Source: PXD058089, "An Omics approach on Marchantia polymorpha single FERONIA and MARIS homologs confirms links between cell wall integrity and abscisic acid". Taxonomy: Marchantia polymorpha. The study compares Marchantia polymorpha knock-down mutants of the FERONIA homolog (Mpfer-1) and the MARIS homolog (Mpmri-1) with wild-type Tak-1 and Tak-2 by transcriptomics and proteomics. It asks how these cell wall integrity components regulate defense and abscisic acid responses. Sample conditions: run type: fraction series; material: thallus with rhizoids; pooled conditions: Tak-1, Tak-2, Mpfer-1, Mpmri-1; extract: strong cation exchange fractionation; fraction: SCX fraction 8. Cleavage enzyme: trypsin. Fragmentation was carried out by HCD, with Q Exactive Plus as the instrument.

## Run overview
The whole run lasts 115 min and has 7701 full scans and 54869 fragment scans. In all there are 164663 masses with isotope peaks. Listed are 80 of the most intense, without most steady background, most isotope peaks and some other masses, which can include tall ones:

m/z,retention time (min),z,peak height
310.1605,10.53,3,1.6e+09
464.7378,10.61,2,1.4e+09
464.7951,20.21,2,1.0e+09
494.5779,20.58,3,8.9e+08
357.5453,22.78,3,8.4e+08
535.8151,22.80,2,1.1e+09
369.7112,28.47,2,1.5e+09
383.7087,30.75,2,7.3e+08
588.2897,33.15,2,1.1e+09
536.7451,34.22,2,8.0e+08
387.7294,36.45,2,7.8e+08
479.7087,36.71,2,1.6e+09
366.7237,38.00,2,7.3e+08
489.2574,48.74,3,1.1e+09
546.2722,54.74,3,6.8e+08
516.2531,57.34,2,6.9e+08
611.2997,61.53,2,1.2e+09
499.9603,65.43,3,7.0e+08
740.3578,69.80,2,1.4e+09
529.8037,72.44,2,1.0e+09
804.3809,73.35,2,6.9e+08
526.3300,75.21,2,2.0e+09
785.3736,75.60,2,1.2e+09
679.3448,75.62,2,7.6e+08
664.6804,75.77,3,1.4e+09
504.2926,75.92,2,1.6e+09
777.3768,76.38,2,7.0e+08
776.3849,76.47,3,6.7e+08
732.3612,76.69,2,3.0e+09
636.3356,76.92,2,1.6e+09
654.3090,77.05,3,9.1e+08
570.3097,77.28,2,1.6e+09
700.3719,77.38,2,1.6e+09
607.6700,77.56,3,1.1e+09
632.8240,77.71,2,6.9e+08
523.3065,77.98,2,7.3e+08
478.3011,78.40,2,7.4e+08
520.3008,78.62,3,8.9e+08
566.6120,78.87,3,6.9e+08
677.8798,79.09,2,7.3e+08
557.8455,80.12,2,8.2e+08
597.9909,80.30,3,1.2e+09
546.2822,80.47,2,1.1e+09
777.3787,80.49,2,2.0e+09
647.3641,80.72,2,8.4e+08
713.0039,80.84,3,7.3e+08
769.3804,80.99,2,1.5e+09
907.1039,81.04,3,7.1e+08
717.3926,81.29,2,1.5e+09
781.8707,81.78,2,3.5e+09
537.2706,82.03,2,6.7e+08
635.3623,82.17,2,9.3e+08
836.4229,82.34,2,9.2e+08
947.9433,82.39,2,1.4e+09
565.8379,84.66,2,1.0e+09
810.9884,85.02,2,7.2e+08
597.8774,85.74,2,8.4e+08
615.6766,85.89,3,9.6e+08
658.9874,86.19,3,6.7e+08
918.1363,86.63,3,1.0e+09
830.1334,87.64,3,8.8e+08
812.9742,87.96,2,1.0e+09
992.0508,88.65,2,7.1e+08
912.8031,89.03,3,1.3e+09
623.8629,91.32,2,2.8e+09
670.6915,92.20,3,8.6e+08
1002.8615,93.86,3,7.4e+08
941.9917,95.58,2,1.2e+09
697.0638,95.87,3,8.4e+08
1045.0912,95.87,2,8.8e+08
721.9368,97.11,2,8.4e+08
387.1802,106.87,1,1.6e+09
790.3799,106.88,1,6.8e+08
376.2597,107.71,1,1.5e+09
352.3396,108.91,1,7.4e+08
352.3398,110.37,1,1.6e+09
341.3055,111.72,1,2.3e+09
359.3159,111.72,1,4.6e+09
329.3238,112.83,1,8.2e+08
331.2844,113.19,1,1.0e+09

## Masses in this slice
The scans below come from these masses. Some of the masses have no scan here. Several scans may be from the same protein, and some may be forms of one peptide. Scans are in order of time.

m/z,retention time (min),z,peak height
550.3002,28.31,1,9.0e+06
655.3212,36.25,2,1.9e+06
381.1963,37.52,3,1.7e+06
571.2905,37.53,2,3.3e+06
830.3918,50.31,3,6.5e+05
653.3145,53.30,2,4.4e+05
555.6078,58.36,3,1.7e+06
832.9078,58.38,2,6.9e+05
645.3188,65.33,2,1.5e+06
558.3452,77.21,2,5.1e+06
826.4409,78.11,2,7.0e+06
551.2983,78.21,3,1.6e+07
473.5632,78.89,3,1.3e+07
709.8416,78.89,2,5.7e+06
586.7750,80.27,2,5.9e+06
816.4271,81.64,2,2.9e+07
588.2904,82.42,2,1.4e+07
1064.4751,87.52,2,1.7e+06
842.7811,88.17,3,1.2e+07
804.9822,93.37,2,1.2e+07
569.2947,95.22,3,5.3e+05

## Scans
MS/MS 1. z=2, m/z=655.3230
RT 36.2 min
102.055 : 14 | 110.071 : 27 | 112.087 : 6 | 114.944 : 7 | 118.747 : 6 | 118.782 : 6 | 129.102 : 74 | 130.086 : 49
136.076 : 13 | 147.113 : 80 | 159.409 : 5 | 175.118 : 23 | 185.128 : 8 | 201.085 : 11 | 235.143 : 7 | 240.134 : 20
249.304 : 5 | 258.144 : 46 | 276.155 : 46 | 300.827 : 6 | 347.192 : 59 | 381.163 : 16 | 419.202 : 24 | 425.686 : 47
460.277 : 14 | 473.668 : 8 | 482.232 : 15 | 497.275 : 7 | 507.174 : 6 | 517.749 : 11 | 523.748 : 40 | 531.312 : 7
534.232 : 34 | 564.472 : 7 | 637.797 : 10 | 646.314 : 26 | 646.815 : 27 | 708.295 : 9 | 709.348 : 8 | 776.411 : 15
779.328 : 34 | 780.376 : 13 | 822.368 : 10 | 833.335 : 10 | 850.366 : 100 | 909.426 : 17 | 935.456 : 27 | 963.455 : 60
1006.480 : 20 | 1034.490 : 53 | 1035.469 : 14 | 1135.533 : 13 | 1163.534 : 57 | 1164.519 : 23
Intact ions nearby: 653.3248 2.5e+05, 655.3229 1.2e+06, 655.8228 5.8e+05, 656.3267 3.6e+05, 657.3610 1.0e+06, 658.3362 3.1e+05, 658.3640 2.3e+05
Peaks accounted for: [(147.113, "y1 +K"), (276.155, "y2 +E"), (347.192, "y3 +A"), (460.277, "y4 +L"), (531.312, "y5 +A"), (776.411, "y8 +SSA"), (1006.480, "y10 +DD"), (419.202, "b3 +RFD"), (534.232, "b4 +D"), (708.295, "b6 +SS"), (779.328, "b7 +A"), (850.366, "b8 +A"), (425.686, "b8++"), (963.455, "b9 +L"), (482.232, "b9++"), (1034.490, "b10 +A"), (517.749, "b10++"), (1163.534, "b11 +E"), (129.102, "y1-H2O"), (130.086, "y1-NH3"), (258.144, "y2-H2O"), (1135.533, "y11-H2O"), (381.163, "b7-H2O++"), (833.335, "b8-NH3"), (822.368, "a8"), (935.456, "a9"), (646.314, "precursor-H2O++"), (646.815, "precursor-NH3++"), (185.128, "int AL"), (201.085, "int AE"), (102.055, "immonium E"), (112.087, "immonium R-NH3")]
Proposed peptides:
1. RFDDSSAALAEK, probability 99%
Source protein: Uncharacterized protein (AXG93_2931s1590, A0A176VYF8)

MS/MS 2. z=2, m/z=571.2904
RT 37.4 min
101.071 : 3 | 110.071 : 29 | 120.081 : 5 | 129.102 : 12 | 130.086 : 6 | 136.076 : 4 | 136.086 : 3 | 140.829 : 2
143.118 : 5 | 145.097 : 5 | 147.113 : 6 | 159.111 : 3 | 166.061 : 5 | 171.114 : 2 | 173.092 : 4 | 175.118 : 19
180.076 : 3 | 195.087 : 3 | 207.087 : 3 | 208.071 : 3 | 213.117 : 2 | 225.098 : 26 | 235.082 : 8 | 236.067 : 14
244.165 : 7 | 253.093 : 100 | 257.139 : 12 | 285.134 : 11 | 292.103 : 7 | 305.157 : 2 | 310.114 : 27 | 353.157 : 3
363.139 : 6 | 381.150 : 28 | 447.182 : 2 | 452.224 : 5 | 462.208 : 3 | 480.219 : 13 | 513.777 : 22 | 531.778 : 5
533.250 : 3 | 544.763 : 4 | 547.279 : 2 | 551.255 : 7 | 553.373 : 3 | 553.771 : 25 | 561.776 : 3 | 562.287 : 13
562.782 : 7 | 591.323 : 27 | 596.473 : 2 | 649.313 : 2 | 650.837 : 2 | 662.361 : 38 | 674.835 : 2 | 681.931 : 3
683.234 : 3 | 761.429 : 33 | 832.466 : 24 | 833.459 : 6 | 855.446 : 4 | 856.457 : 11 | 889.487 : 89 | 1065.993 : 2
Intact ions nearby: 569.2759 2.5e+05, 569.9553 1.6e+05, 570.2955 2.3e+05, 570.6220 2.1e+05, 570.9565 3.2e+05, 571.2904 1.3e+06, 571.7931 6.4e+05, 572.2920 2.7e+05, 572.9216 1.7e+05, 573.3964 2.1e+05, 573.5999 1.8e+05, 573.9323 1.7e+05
Peaks accounted for: [(175.118, "y1 +R"), (591.323, "y5"), (662.361, "y6 +A"), (761.429, "y7 +V"), (832.466, "y8 +A"), (889.487, "y9 +G"), (513.777, "y10++ +H"), (253.093, "b2 +DH"), (310.114, "b3 +G"), (381.150, "b4 +A"), (480.219, "b5 +V"), (551.255, "b6 +A"), (305.157, "y2-NH3"), (235.082, "b2-H2O"), (292.103, "b3-H2O"), (363.139, "b4-H2O"), (462.208, "b5-H2O"), (533.250, "b6-H2O"), (225.098, "a2"), (353.157, "a4"), (452.224, "a5"), (562.287, "precursor-H2O++"), (562.782, "precursor-NH3++"), (143.118, "int AV-CO"), (145.097, "int TA-CO"), (171.114, "int AV"), (173.092, "int TA"), (195.087, "int HG"), (110.071, "immonium H"), (120.081, "immonium F")]
Proposed peptides:
1. DHGAVAPTAFR, probability 99%
Source protein: Protein arginine N-methyltransferase domain-containing protein (Mp_1g10750, A0AAF6ANR9)

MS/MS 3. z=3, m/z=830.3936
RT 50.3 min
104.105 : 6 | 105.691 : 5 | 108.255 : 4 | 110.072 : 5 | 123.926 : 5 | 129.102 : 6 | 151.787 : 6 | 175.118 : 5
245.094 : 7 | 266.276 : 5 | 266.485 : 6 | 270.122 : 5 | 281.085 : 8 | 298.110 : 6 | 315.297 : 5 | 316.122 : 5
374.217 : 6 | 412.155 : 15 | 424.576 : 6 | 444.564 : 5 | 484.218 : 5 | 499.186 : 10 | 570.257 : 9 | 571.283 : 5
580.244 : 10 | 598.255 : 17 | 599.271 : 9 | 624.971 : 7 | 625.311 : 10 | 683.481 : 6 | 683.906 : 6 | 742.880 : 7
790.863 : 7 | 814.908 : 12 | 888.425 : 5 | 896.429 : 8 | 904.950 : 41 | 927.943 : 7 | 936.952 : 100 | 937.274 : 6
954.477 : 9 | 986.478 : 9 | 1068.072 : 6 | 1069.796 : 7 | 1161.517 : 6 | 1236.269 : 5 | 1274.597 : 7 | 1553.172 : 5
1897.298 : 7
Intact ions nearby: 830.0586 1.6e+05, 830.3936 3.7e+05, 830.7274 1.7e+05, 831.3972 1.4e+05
Peaks accounted for: -
Proposed peptides: no reliable match

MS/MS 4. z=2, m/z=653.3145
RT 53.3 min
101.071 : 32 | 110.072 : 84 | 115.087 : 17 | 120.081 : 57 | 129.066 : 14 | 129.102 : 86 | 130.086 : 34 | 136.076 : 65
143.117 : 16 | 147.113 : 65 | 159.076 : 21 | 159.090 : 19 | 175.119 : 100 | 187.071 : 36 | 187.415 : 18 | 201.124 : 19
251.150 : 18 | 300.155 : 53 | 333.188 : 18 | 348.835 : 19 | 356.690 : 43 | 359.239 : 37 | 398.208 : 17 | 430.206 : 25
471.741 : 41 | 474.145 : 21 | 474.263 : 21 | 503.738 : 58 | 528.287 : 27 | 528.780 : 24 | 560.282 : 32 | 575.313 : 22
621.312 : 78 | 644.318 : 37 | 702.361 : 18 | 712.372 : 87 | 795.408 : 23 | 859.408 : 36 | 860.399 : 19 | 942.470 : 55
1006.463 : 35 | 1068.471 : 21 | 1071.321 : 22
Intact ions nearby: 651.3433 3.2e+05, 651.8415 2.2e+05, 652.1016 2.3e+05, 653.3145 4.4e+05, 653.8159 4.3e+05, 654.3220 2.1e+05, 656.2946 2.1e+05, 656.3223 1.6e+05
Peaks accounted for: [(175.119, "y1 +R"), (359.239, "y3 +AI"), (474.263, "y4 +D"), (575.313, "y5 +T"), (712.372, "y6 +H"), (356.690, "y6++"), (859.408, "y7 +M(ox)"), (430.206, "y7++"), (1006.463, "y8 +F"), (503.738, "y8++"), (560.282, "y9++ +I"), (187.071, "b2 +DA"), (300.155, "b3 +I"), (795.408, "y7-CH4SO"), (398.208, "y7-CH4SO++"), (942.470, "y8-CH4SO"), (471.741, "y8-CH4SO++"), (528.287, "y9-CH4SO++"), (159.076, "a2"), (621.312, "precursor-CH4SO++"), (110.072, "immonium H"), (120.081, "immonium F")]
Proposed peptides:
1. DAIFM(ox)HTDAIR, probability 99%
Source protein: Protein arginine N-methyltransferase domain-containing protein (Mp_1g10750, A0AAF6ANR9)

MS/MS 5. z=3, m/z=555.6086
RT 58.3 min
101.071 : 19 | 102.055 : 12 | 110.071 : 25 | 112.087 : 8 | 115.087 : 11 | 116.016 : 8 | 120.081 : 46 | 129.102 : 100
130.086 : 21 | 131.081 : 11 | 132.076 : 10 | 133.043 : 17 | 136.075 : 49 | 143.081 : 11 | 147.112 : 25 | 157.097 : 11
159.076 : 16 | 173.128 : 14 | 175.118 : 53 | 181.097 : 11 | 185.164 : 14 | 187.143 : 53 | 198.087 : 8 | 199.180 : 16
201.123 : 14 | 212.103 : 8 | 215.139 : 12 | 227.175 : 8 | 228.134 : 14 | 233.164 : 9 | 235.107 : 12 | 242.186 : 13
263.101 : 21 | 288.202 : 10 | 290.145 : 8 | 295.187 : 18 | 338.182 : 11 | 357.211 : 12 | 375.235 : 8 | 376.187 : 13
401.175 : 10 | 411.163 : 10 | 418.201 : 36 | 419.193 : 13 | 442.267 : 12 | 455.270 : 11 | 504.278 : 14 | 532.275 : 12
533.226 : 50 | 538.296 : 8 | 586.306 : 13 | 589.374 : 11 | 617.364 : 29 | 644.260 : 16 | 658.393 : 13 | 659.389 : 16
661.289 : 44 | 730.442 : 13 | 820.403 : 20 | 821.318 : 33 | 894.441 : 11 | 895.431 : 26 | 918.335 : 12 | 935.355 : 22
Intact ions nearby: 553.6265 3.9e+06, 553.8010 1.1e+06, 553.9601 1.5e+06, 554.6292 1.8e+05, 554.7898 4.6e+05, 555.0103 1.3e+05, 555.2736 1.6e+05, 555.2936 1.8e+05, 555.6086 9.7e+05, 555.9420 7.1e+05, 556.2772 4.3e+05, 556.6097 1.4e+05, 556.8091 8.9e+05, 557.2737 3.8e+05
Peaks accounted for: [(175.118, "y1 +R"), (290.145, "y2 +D"), (418.201, "y3 +Q"), (533.226, "y4 +D"), (661.289, "y5 +Q"), (821.318, "y6 +C(cam)"), (411.163, "y6++"), (935.355, "y7 +N"), (242.186, "b2 +LK"), (357.211, "b3 +D"), (504.278, "b4 +F"), (617.364, "b5 +I"), (730.442, "b6 +L"), (401.175, "y3-NH3"), (644.260, "y5-NH3"), (918.335, "y7-NH3"), (376.187, "int DFI"), (101.071, "immonium Q"), (112.087, "immonium R-NH3"), (120.081, "immonium F"), (133.043, "immonium C(cam)")]
Proposed peptides:
1. LKDFILNC(cam)QDQDR, probability 99%
Source protein: Geranylgeranyl transferase type-2 subunit beta (AXG93_613s1110, A0A176VKL8)

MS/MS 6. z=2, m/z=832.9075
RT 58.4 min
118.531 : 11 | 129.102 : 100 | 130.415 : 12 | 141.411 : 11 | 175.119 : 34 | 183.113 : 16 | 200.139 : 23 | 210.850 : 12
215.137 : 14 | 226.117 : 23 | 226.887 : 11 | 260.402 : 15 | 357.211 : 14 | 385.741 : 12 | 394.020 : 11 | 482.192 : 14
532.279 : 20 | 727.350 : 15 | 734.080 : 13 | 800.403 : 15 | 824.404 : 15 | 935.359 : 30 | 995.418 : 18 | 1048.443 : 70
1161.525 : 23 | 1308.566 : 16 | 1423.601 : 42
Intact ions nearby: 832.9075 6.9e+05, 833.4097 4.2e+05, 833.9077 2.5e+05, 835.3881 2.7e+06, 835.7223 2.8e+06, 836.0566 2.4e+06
Same neutral mass as scan 5, at another charge and at about the same time. The peaks in common include scan 5's b3, y1 and y7.
Peaks accounted for: [(175.119, "y1 +R"), (935.359, "y7"), (1048.443, "y8 +L"), (1161.525, "y9 +I"), (357.211, "b3 +LKD")]
Proposed peptides:
1. LKDFILNC(cam)QDQDR, probability 98%
Source protein: Geranylgeranyl transferase type-2 subunit beta (AXG93_613s1110, A0A176VKL8)

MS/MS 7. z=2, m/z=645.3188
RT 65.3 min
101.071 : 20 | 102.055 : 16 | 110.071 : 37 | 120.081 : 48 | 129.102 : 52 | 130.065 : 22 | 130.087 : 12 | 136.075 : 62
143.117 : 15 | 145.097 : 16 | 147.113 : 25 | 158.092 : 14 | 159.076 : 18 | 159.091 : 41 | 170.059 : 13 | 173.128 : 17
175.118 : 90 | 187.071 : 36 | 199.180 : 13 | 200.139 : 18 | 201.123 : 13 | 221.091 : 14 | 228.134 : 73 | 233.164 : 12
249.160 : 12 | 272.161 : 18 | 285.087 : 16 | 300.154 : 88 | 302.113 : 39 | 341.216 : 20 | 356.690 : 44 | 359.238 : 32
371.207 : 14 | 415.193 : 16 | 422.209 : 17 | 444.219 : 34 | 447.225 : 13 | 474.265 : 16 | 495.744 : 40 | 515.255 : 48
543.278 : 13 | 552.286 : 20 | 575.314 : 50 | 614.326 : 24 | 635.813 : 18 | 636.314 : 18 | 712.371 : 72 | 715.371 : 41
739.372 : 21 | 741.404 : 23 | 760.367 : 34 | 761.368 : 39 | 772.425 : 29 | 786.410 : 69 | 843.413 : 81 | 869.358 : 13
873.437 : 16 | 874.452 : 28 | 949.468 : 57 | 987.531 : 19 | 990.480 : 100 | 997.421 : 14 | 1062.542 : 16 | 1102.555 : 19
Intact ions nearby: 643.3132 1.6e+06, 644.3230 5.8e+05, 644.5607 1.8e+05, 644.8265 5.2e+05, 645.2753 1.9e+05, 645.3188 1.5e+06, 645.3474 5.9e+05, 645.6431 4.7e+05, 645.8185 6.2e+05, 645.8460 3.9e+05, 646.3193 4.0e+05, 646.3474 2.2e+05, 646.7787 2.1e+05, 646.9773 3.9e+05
Against scan 4, the neutral mass is about 15.99 Da lighter. Recurring here: that scan's b2, b3, y1, y3, y4, y5, y6 and y6++. Shifted by that mass, divided by the ion's charge: scan 4's y7 to 843.413, y7++ to 422.209, y8 to 990.480, y8++ to 495.744, y9++ to 552.286.
Peaks accounted for: [(175.118, "y1 +R"), (359.238, "y3 +AI"), (474.265, "y4 +D"), (575.314, "y5 +T"), (712.371, "y6 +H"), (356.690, "y6++"), (843.413, "y7 +M"), (422.209, "y7++"), (990.480, "y8 +F"), (495.744, "y8++"), (552.286, "y9++ +I"), (187.071, "b2 +DA"), (300.154, "b3 +I"), (447.225, "b4 +F"), (158.092, "y1-NH3"), (543.278, "y9-H2O++"), (159.076, "a2"), (272.161, "a3"), (636.314, "precursor-H2O++"), (110.071, "immonium H"), (120.081, "immonium F")]
Proposed peptides:
1. DAIFMHTDAIR, probability 99%
Source protein: Protein arginine N-methyltransferase domain-containing protein (Mp_1g10750, A0AAF6ANR9)

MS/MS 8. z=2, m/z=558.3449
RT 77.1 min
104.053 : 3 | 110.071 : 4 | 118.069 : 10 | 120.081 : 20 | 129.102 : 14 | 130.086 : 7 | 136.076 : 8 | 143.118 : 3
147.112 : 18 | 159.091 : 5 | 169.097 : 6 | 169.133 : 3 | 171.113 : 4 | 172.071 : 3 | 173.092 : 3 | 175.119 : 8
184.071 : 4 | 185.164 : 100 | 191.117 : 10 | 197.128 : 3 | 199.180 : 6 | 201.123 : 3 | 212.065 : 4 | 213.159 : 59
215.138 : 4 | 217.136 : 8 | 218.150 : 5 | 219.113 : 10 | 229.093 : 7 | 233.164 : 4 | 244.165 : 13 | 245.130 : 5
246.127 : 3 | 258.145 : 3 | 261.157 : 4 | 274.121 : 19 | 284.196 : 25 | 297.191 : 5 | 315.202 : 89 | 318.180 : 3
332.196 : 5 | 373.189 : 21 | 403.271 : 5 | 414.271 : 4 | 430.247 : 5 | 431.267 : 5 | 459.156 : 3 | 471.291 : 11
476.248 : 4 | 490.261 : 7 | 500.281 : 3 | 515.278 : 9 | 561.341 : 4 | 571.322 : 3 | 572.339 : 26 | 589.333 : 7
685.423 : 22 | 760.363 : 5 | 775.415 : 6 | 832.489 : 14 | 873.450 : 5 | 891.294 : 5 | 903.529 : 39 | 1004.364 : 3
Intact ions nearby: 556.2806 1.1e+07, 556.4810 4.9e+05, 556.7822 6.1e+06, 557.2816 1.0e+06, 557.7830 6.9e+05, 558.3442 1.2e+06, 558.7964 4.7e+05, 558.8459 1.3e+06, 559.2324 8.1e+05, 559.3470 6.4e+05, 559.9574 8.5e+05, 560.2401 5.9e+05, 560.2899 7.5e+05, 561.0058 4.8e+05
Peaks accounted for: [(147.112, "y1 +K"), (218.150, "y2 +A"), (315.202, "y3 +P"), (414.271, "y4 +V"), (471.291, "y5 +G"), (572.339, "y6 +T"), (685.423, "y7 +I"), (832.489, "y8 +F"), (903.529, "y9 +A"), (213.159, "b2 +LV"), (284.196, "b3 +A"), (431.267, "b4 +F"), (129.102, "y1-H2O"), (130.086, "y1-NH3"), (201.123, "y2-NH3"), (297.191, "y3-H2O"), (185.164, "a2"), (403.271, "a4"), (143.118, "int VA-CO"), (169.097, "int PA"), (169.133, "int VP-CO"), (171.113, "int VA"), (191.117, "int AF-CO"), (197.128, "int VP"), (215.138, "int IT"), (219.113, "int AF"), (233.164, "int FI-CO"), (258.145, "int TGV"), (261.157, "int FI"), (318.180, "int VAF"), (332.196, "int AFI"), (120.081, "immonium F")]
Proposed peptides:
1. LVAFITGVPAK, probability 99%
Source protein: Glycylpeptide N-tetradecanoyltransferase (AXG93_1774s1220, A0A176W3D7)

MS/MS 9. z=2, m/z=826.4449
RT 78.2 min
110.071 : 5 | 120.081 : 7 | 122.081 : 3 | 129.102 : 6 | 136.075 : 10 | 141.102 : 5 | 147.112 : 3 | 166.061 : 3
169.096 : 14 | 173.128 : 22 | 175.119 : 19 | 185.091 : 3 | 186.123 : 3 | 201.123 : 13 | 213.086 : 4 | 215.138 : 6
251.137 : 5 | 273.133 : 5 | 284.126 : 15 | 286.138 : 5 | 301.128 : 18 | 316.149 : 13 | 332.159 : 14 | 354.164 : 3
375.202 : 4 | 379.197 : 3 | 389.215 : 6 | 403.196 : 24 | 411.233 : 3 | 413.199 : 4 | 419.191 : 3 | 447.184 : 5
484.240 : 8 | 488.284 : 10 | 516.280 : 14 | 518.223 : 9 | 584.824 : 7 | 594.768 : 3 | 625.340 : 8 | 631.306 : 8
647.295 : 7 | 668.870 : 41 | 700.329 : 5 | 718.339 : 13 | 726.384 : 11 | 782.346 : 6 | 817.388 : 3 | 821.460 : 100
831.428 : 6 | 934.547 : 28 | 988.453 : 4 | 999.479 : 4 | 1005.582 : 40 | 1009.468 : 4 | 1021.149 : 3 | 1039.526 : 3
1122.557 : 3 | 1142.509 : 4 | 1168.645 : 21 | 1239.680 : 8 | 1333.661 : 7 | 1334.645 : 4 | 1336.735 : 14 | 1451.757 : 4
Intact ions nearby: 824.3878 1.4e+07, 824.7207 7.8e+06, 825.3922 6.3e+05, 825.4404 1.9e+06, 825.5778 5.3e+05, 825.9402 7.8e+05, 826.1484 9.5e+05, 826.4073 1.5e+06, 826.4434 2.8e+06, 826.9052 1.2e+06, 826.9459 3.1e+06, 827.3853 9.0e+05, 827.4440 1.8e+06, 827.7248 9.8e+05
Peaks accounted for: [(175.119, "y1 +R"), (389.215, "y3 +VD"), (488.284, "y4 +V"), (625.340, "y5 +H"), (821.460, "y7 +PV"), (411.233, "y7++"), (934.547, "y8 +L"), (1005.582, "y9 +A"), (1168.645, "y10 +Y"), (584.824, "y10++"), (1239.680, "y11 +A"), (1336.735, "y12 +P"), (668.870, "y12++"), (1451.757, "y13 +D"), (726.384, "y13++"), (201.123, "b2 +SI"), (316.149, "b3 +D"), (413.199, "b4 +P"), (484.240, "b5 +A"), (647.295, "b6 +Y"), (718.339, "b7 +A"), (831.428, "b8 +L"), (700.329, "b7-H2O"), (173.128, "a2"), (141.102, "int PA-CO"), (169.096, "int PA"), (185.091, "int DP-CO"), (213.086, "int DP"), (284.126, "int DPA"), (332.159, "int PAY"), (403.196, "int PAYA"), (447.184, "int DPAY"), (516.280, "int PAYAL"), (110.071, "immonium H"), (136.075, "immonium Y")]
Proposed peptides:
1. SIDPAYALPVHVVDR, probability 99%
Source protein: Geranylgeranyl transferase type-2 subunit beta (AXG93_613s1110, A0A176VKL8)

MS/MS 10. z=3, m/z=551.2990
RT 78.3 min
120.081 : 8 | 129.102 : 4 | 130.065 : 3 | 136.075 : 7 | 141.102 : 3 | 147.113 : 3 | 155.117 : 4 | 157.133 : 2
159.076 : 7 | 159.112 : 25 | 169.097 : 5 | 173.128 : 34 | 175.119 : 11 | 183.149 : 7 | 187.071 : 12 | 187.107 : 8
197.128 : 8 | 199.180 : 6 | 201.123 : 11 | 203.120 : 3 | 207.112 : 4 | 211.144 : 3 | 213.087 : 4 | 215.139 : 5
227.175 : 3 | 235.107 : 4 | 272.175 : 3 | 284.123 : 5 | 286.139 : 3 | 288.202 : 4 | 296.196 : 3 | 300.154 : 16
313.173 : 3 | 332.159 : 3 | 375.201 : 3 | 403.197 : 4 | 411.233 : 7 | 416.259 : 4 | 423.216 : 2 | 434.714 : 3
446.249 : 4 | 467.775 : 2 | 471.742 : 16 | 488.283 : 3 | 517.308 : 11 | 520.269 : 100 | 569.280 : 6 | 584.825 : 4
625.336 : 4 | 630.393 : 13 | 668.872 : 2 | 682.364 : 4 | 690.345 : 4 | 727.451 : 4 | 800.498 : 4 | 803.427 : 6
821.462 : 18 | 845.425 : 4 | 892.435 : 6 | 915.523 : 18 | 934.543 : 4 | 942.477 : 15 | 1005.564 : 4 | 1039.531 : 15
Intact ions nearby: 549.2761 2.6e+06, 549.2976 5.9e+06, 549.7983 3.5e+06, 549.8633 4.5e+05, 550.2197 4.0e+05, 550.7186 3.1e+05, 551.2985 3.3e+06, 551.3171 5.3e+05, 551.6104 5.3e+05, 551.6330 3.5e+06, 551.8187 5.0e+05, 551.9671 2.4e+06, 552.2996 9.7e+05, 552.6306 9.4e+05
The same neutral mass as scan 9, at another charge and at about the same time. Recurring here: scan 9's y1, y4, y5, y7, y7++, y8, y10++ and y12++.
Peaks accounted for: [(175.119, "y1 +R"), (488.283, "y4 +VVD"), (625.336, "y5 +H"), (313.173, "y5++"), (821.462, "y7 +PV"), (411.233, "y7++"), (934.543, "y8 +L"), (467.775, "y8++"), (584.825, "y10++ +YA"), (668.872, "y12++ +PA"), (446.249, "y12+++"), (201.123, "b2 +SI"), (173.128, "a2"), (284.123, "int DPA"), (332.159, "int PAY"), (403.197, "int PAYA"), (136.075, "immonium Y")]
Proposed peptides:
1. SIDPAYALPVHVVDR, probability 98%
Source protein: Geranylgeranyl transferase type-2 subunit beta (AXG93_613s1110, A0A176VKL8)
Probably mixed in: DAIITVPPYLGHAER [z=3] - b2 187.071, b3 300.154, y5 569.280, y6 682.364, y7 845.425, y8 942.477, y9 1039.531

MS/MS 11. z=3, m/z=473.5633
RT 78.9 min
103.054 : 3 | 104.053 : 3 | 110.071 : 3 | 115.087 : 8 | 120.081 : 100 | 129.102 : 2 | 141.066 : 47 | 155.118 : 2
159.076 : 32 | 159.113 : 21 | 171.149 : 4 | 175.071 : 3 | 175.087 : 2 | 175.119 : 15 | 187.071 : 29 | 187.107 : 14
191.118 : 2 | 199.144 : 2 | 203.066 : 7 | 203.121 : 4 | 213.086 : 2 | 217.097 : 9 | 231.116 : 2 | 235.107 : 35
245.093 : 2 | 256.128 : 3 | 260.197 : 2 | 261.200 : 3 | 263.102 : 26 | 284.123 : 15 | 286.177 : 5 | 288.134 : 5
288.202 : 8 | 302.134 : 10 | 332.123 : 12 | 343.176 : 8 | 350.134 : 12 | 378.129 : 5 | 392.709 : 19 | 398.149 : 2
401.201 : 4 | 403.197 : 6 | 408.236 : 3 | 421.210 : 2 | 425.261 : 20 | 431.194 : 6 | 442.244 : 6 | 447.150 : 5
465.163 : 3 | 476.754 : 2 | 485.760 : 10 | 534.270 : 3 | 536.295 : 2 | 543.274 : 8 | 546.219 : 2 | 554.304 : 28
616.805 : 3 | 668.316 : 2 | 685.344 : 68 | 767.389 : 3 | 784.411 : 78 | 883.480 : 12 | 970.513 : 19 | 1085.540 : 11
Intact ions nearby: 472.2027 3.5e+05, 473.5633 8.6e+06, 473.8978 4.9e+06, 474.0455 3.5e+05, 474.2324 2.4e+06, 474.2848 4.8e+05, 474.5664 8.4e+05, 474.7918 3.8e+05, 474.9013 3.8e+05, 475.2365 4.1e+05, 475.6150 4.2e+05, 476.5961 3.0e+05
Peaks accounted for: [(175.119, "y1 +R"), (288.202, "y2 +L"), (425.261, "y3 +H"), (554.304, "y4 +E"), (685.344, "y5 +M"), (343.176, "y5++"), (784.411, "y6 +V"), (392.709, "y6++"), (883.480, "y7 +V"), (442.244, "y7++"), (970.513, "y8 +S"), (485.760, "y8++"), (1085.540, "y9 +D"), (543.274, "y9++"), (616.805, "y10++ +F"), (187.071, "b2 +AD"), (408.236, "y3-NH3"), (536.295, "y4-H2O"), (668.316, "y5-NH3"), (767.389, "y6-NH3"), (476.754, "y8-H2O++"), (534.270, "y9-H2O++"), (159.076, "a2"), (159.113, "int SV-CO"), (171.149, "int VV-CO"), (175.071, "int DS-CO"), (187.107, "int SV"), (199.144, "int VV"), (203.066, "int DS"), (203.121, "int VM-CO"), (231.116, "int VM"), (235.107, "int DF-CO"), (263.102, "int DF"), (284.123, "int DSV-H2O"), (286.177, "int SVV"), (302.134, "int DSV"), (332.123, "int FDS-H2O"), (350.134, "int FDS"), (378.129, "int DFD"), (398.149, "int MEH"), (401.201, "int DSVV"), (465.163, "int DFDS"), (104.053, "immonium M"), (110.071, "immonium H"), (120.081, "immonium F")]
Proposed peptides:
1. ADFDSVVMEHLR, probability 99%
Source protein: Geranylgeranyl transferase type-2 subunit beta (AXG93_613s1110, A0A176VKL8)

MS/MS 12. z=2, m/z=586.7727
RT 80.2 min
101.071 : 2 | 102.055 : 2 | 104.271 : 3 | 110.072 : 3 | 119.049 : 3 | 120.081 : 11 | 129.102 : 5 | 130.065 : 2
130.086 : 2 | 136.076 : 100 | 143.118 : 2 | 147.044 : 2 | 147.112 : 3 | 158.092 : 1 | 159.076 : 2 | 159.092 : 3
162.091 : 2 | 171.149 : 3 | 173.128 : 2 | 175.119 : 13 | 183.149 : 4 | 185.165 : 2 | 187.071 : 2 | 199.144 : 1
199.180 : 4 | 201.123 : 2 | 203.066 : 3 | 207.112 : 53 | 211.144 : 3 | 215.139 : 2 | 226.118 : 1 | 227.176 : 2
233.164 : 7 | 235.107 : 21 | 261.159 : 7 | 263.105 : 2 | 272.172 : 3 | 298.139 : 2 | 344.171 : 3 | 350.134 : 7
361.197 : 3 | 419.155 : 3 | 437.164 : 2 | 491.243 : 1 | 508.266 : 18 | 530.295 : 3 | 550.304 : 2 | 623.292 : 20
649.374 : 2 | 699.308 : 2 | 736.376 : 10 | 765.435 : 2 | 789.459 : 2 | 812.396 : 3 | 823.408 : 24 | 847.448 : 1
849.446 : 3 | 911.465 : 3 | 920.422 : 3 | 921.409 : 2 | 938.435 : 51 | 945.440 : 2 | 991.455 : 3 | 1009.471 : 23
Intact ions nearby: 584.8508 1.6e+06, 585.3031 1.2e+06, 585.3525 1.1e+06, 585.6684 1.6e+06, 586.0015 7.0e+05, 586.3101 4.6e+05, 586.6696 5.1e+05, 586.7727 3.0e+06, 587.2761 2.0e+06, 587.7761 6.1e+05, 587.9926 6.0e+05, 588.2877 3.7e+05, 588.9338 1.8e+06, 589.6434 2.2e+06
Peaks accounted for: [(175.119, "y1 +R"), (361.197, "y2 +W"), (508.266, "y3 +F"), (623.292, "y4 +D"), (736.376, "y5 +I"), (823.408, "y6 +S"), (938.435, "y7 +D"), (1009.471, "y8 +A"), (235.107, "b2 +YA"), (350.134, "b3 +D"), (437.164, "b4 +S"), (158.092, "y1-NH3"), (344.171, "y2-NH3"), (491.243, "y3-NH3"), (920.422, "y7-H2O"), (921.409, "y7-NH3"), (991.455, "y8-H2O"), (419.155, "b4-H2O"), (207.112, "a2"), (159.076, "int AD-CO"), (173.128, "int SI-CO"), (187.071, "int AD"), (201.123, "int SI"), (203.066, "int DS"), (120.081, "immonium F"), (136.076, "immonium Y"), (159.092, "immonium W")]
Proposed peptides:
1. YADSIDFWR, probability 99%
Source protein: Protein arginine N-methyltransferase domain-containing protein (Mp_1g10750, A0AAF6ANR9)

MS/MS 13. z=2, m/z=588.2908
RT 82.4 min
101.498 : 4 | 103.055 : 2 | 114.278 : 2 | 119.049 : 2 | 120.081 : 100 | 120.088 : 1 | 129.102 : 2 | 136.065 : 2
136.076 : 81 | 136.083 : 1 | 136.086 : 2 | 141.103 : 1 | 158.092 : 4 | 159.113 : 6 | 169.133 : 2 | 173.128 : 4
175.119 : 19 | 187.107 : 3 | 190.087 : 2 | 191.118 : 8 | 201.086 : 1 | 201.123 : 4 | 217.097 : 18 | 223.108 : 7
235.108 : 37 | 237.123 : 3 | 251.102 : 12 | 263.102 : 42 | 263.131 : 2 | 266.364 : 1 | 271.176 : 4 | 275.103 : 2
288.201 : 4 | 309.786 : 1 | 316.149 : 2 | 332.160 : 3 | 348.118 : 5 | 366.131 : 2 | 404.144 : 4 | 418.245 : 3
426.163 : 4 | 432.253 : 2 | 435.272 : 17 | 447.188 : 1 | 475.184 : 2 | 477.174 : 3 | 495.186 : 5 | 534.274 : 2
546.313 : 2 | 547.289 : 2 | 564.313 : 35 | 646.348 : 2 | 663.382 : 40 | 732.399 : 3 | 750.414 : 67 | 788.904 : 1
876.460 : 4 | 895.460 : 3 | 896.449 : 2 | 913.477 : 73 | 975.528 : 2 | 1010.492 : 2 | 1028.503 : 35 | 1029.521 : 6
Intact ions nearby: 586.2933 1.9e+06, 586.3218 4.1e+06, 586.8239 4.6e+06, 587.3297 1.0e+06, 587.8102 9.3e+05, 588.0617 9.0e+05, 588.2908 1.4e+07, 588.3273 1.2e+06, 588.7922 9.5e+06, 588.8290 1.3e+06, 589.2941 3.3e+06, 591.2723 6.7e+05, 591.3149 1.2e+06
Peaks accounted for: [(175.119, "y1 +R"), (288.201, "y2 +L"), (435.272, "y3 +F"), (564.313, "y4 +E"), (663.382, "y5 +V"), (750.414, "y6 +S"), (913.477, "y7 +Y"), (1028.503, "y8 +D"), (263.102, "b2 +FD"), (426.163, "b3 +Y"), (158.092, "y1-NH3"), (271.176, "y2-NH3"), (418.245, "y3-NH3"), (547.289, "y4-NH3"), (732.399, "y6-H2O"), (895.460, "y7-H2O"), (896.449, "y7-NH3"), (1010.492, "y8-H2O"), (495.186, "b4-H2O"), (235.108, "a2"), (159.113, "int SV-CO"), (187.107, "int SV"), (223.108, "int YS-CO"), (251.102, "int YS"), (316.149, "int SVE"), (348.118, "int DYS-H2O"), (366.131, "int DYS"), (120.081, "immonium F"), (136.076, "immonium Y")]
Proposed peptides:
1. FDYSVEFLR, probability 99%
Source protein: Glycylpeptide N-tetradecanoyltransferase (AXG93_1774s1220, A0A176W3D7)

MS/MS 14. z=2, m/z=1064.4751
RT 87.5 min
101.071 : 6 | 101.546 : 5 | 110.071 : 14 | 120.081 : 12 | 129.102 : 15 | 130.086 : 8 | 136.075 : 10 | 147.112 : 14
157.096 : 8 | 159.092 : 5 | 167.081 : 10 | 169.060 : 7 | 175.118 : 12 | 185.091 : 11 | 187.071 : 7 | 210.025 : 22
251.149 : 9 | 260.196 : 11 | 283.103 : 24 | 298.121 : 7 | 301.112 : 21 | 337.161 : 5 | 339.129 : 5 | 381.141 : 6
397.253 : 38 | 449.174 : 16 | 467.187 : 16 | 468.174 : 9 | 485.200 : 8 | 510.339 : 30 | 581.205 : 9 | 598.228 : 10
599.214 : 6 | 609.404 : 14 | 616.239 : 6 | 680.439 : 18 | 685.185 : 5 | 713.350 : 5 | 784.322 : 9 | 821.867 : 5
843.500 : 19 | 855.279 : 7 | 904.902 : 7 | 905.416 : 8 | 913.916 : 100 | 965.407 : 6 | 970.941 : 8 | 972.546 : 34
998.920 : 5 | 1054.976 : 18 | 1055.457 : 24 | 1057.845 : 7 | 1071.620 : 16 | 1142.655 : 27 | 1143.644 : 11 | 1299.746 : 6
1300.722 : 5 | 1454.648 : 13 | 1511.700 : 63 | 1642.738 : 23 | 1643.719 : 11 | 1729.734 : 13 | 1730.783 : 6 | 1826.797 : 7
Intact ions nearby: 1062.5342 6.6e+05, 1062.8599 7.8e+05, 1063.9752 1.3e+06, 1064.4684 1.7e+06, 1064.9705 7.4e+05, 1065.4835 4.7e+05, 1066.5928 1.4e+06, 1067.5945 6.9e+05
Peaks accounted for: -
Proposed peptides: no peptide assigned

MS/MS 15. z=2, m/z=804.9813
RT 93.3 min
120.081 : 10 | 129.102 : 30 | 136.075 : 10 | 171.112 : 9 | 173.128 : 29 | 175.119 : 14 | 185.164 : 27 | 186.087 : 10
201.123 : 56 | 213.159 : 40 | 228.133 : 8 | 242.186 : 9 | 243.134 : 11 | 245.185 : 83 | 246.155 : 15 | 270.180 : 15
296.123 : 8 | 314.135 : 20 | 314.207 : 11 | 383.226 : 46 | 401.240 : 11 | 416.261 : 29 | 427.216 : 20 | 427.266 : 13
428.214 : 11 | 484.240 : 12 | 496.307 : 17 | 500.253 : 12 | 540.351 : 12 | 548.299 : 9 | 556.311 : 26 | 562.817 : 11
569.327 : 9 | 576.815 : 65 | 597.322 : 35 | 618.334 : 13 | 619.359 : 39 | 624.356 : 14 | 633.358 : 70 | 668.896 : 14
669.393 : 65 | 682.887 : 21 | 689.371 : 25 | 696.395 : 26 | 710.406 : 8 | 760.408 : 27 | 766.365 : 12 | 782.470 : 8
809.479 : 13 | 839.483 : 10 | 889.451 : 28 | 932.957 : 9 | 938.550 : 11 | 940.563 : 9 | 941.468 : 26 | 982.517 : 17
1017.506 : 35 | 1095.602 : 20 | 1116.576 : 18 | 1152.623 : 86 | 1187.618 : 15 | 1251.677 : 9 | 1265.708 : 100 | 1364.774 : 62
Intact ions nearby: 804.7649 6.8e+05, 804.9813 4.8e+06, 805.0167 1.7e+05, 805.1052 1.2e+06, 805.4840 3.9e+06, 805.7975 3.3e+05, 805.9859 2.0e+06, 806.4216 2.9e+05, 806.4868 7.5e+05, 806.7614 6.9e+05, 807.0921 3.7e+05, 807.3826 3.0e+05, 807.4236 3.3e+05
Peaks accounted for: [(245.185, "y2 +LL"), (940.563, "y9"), (242.186, "b2 +LK"), (427.266, "b4 +GQ"), (540.351, "b5 +L"), (669.393, "b6 +E"), (982.517, "b9 +PSE"), (1095.602, "b10 +L"), (548.299, "b10++"), (1152.623, "b11 +G"), (576.815, "b11++"), (1265.708, "b12 +L"), (633.358, "b12++"), (1364.774, "b13 +V"), (682.887, "b13++"), (624.356, "b12-H2O++"), (171.112, "int LG"), (185.164, "int LV-CO"), (186.087, "int GQ"), (213.159, "int LV"), (243.134, "int LE"), (270.180, "int GLV"), (296.123, "int EPS-H2O"), (314.135, "int EPS"), (427.216, "int LEPS"), (428.214, "int GQLE"), (484.240, "int PSELG"), (597.322, "int PSELGL")]
Proposed peptides:
1. LKGQLEPSELGLVLL, probability 99%
Source protein: Glycylpeptide N-tetradecanoyltransferase (AXG93_1774s1220, A0A176W3D7)

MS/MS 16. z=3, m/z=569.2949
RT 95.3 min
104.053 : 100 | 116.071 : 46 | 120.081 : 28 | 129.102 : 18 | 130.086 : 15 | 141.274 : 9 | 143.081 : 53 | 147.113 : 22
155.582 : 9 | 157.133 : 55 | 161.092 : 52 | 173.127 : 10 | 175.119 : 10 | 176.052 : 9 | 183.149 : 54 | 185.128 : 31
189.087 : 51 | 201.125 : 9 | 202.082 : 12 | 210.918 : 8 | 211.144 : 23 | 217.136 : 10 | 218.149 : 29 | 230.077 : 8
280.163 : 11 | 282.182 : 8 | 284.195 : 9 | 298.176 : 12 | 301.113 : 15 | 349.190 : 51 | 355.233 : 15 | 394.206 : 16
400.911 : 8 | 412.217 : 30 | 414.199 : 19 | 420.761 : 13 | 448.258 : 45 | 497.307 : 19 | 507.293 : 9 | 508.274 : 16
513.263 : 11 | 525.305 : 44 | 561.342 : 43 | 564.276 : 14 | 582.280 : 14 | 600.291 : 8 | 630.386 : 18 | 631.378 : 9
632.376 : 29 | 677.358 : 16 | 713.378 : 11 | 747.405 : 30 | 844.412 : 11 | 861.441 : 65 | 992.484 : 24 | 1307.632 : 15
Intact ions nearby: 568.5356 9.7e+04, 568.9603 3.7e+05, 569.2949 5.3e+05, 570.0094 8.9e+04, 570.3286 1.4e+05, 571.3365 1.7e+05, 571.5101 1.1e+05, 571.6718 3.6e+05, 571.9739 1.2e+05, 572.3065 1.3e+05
Peaks accounted for: [(147.113, "y1 +K"), (218.149, "y2 +A"), (349.190, "y3 +M"), (448.258, "y4 +V"), (561.342, "y5 +L"), (632.376, "y6 +A"), (747.405, "y7 +D"), (861.441, "y8 +N"), (992.484, "y9 +M"), (189.087, "b2 +ST"), (600.291, "b6"), (713.378, "b7 +L"), (844.412, "b8 +M"), (129.102, "y1-H2O"), (130.086, "y1-NH3"), (201.125, "y2-NH3"), (582.280, "b6-H2O"), (161.092, "a2"), (157.133, "int AL-CO"), (183.149, "int PL-CO"), (185.128, "int AL"), (202.082, "int SN"), (211.144, "int PL"), (230.077, "int ND"), (280.163, "int PLS-H2O"), (284.195, "int ALV"), (298.176, "int PLS"), (301.113, "int NDA"), (412.217, "int PLSN"), (414.199, "int NDAL"), (525.305, "int PLSNL"), (104.053, "immonium M")]
Proposed peptides:
1. STPLSNLMNDALVMAK as its M+1 isotope, probability 99%
Source protein: Glycylpeptide N-tetradecanoyltransferase (AXG93_1774s1220, A0A176W3D7)

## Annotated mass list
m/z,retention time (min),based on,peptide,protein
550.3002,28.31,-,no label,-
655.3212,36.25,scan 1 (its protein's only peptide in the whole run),RFDDSSAALAEK,Uncharacterized protein (A0A176VYF8) (rests on one peptide)
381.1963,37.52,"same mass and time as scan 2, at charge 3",DHGAVAPTAFR,Protein arginine N-methyltransferase domain-containing protein (A0AAF6ANR9)
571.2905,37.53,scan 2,DHGAVAPTAFR,Protein arginine N-methyltransferase domain-containing protein (A0AAF6ANR9)
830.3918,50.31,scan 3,no label,-
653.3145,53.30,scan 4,DAIFM(ox)HTDAIR,Protein arginine N-methyltransferase domain-containing protein (A0AAF6ANR9)
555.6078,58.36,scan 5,LKDFILNC(cam)QDQDR,Geranylgeranyl transferase type-2 subunit beta (A0A176VKL8)
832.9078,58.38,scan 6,LKDFILNC(cam)QDQDR,Geranylgeranyl transferase type-2 subunit beta (A0A176VKL8)
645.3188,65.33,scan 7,DAIFMHTDAIR,Protein arginine N-methyltransferase domain-containing protein (A0AAF6ANR9)
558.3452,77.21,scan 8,LVAFITGVPAK,Glycylpeptide N-tetradecanoyltransferase (A0A176W3D7)
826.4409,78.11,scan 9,SIDPAYALPVHVVDR,Geranylgeranyl transferase type-2 subunit beta (A0A176VKL8)
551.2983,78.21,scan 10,SIDPAYALPVHVVDR,Geranylgeranyl transferase type-2 subunit beta (A0A176VKL8)
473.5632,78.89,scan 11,ADFDSVVMEHLR,Geranylgeranyl transferase type-2 subunit beta (A0A176VKL8)
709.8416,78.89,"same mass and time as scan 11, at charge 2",ADFDSVVMEHLR,Geranylgeranyl transferase type-2 subunit beta (A0A176VKL8)
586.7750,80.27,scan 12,YADSIDFWR,Protein arginine N-methyltransferase domain-containing protein (A0AAF6ANR9)
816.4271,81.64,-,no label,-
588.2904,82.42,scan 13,FDYSVEFLR,Glycylpeptide N-tetradecanoyltransferase (A0A176W3D7)
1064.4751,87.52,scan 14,no label,-
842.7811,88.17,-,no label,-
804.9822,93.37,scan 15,LKGQLEPSELGLVLL,Glycylpeptide N-tetradecanoyltransferase (A0A176W3D7)
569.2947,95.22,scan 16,STPLSNLMNDALVMAK as its M+1 isotope,Glycylpeptide N-tetradecanoyltransferase (A0A176W3D7)

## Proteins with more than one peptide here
- Scans 2, 4, 7 and 12: 3 peptides of Protein arginine N-methyltransferase domain-containing protein (Mp_1g10750, A0AAF6ANR9). These scans cover residues 83-93, 124-134 and 254-262 of its 450 residues.
- Scans 5, 6, 9, 10 and 11: 3 peptides of Geranylgeranyl transferase type-2 subunit beta (AXG93_613s1110, A0A176VKL8). These scans cover residues 25-36, 253-265 and 298-312 of its 319 residues.
- Scans 8, 13, 15 and 16: 4 peptides of Glycylpeptide N-tetradecanoyltransferase (AXG93_1774s1220, A0A176W3D7). These scans cover residues 243-251, 275-285, 482-497 and 537-551 of its 551 residues.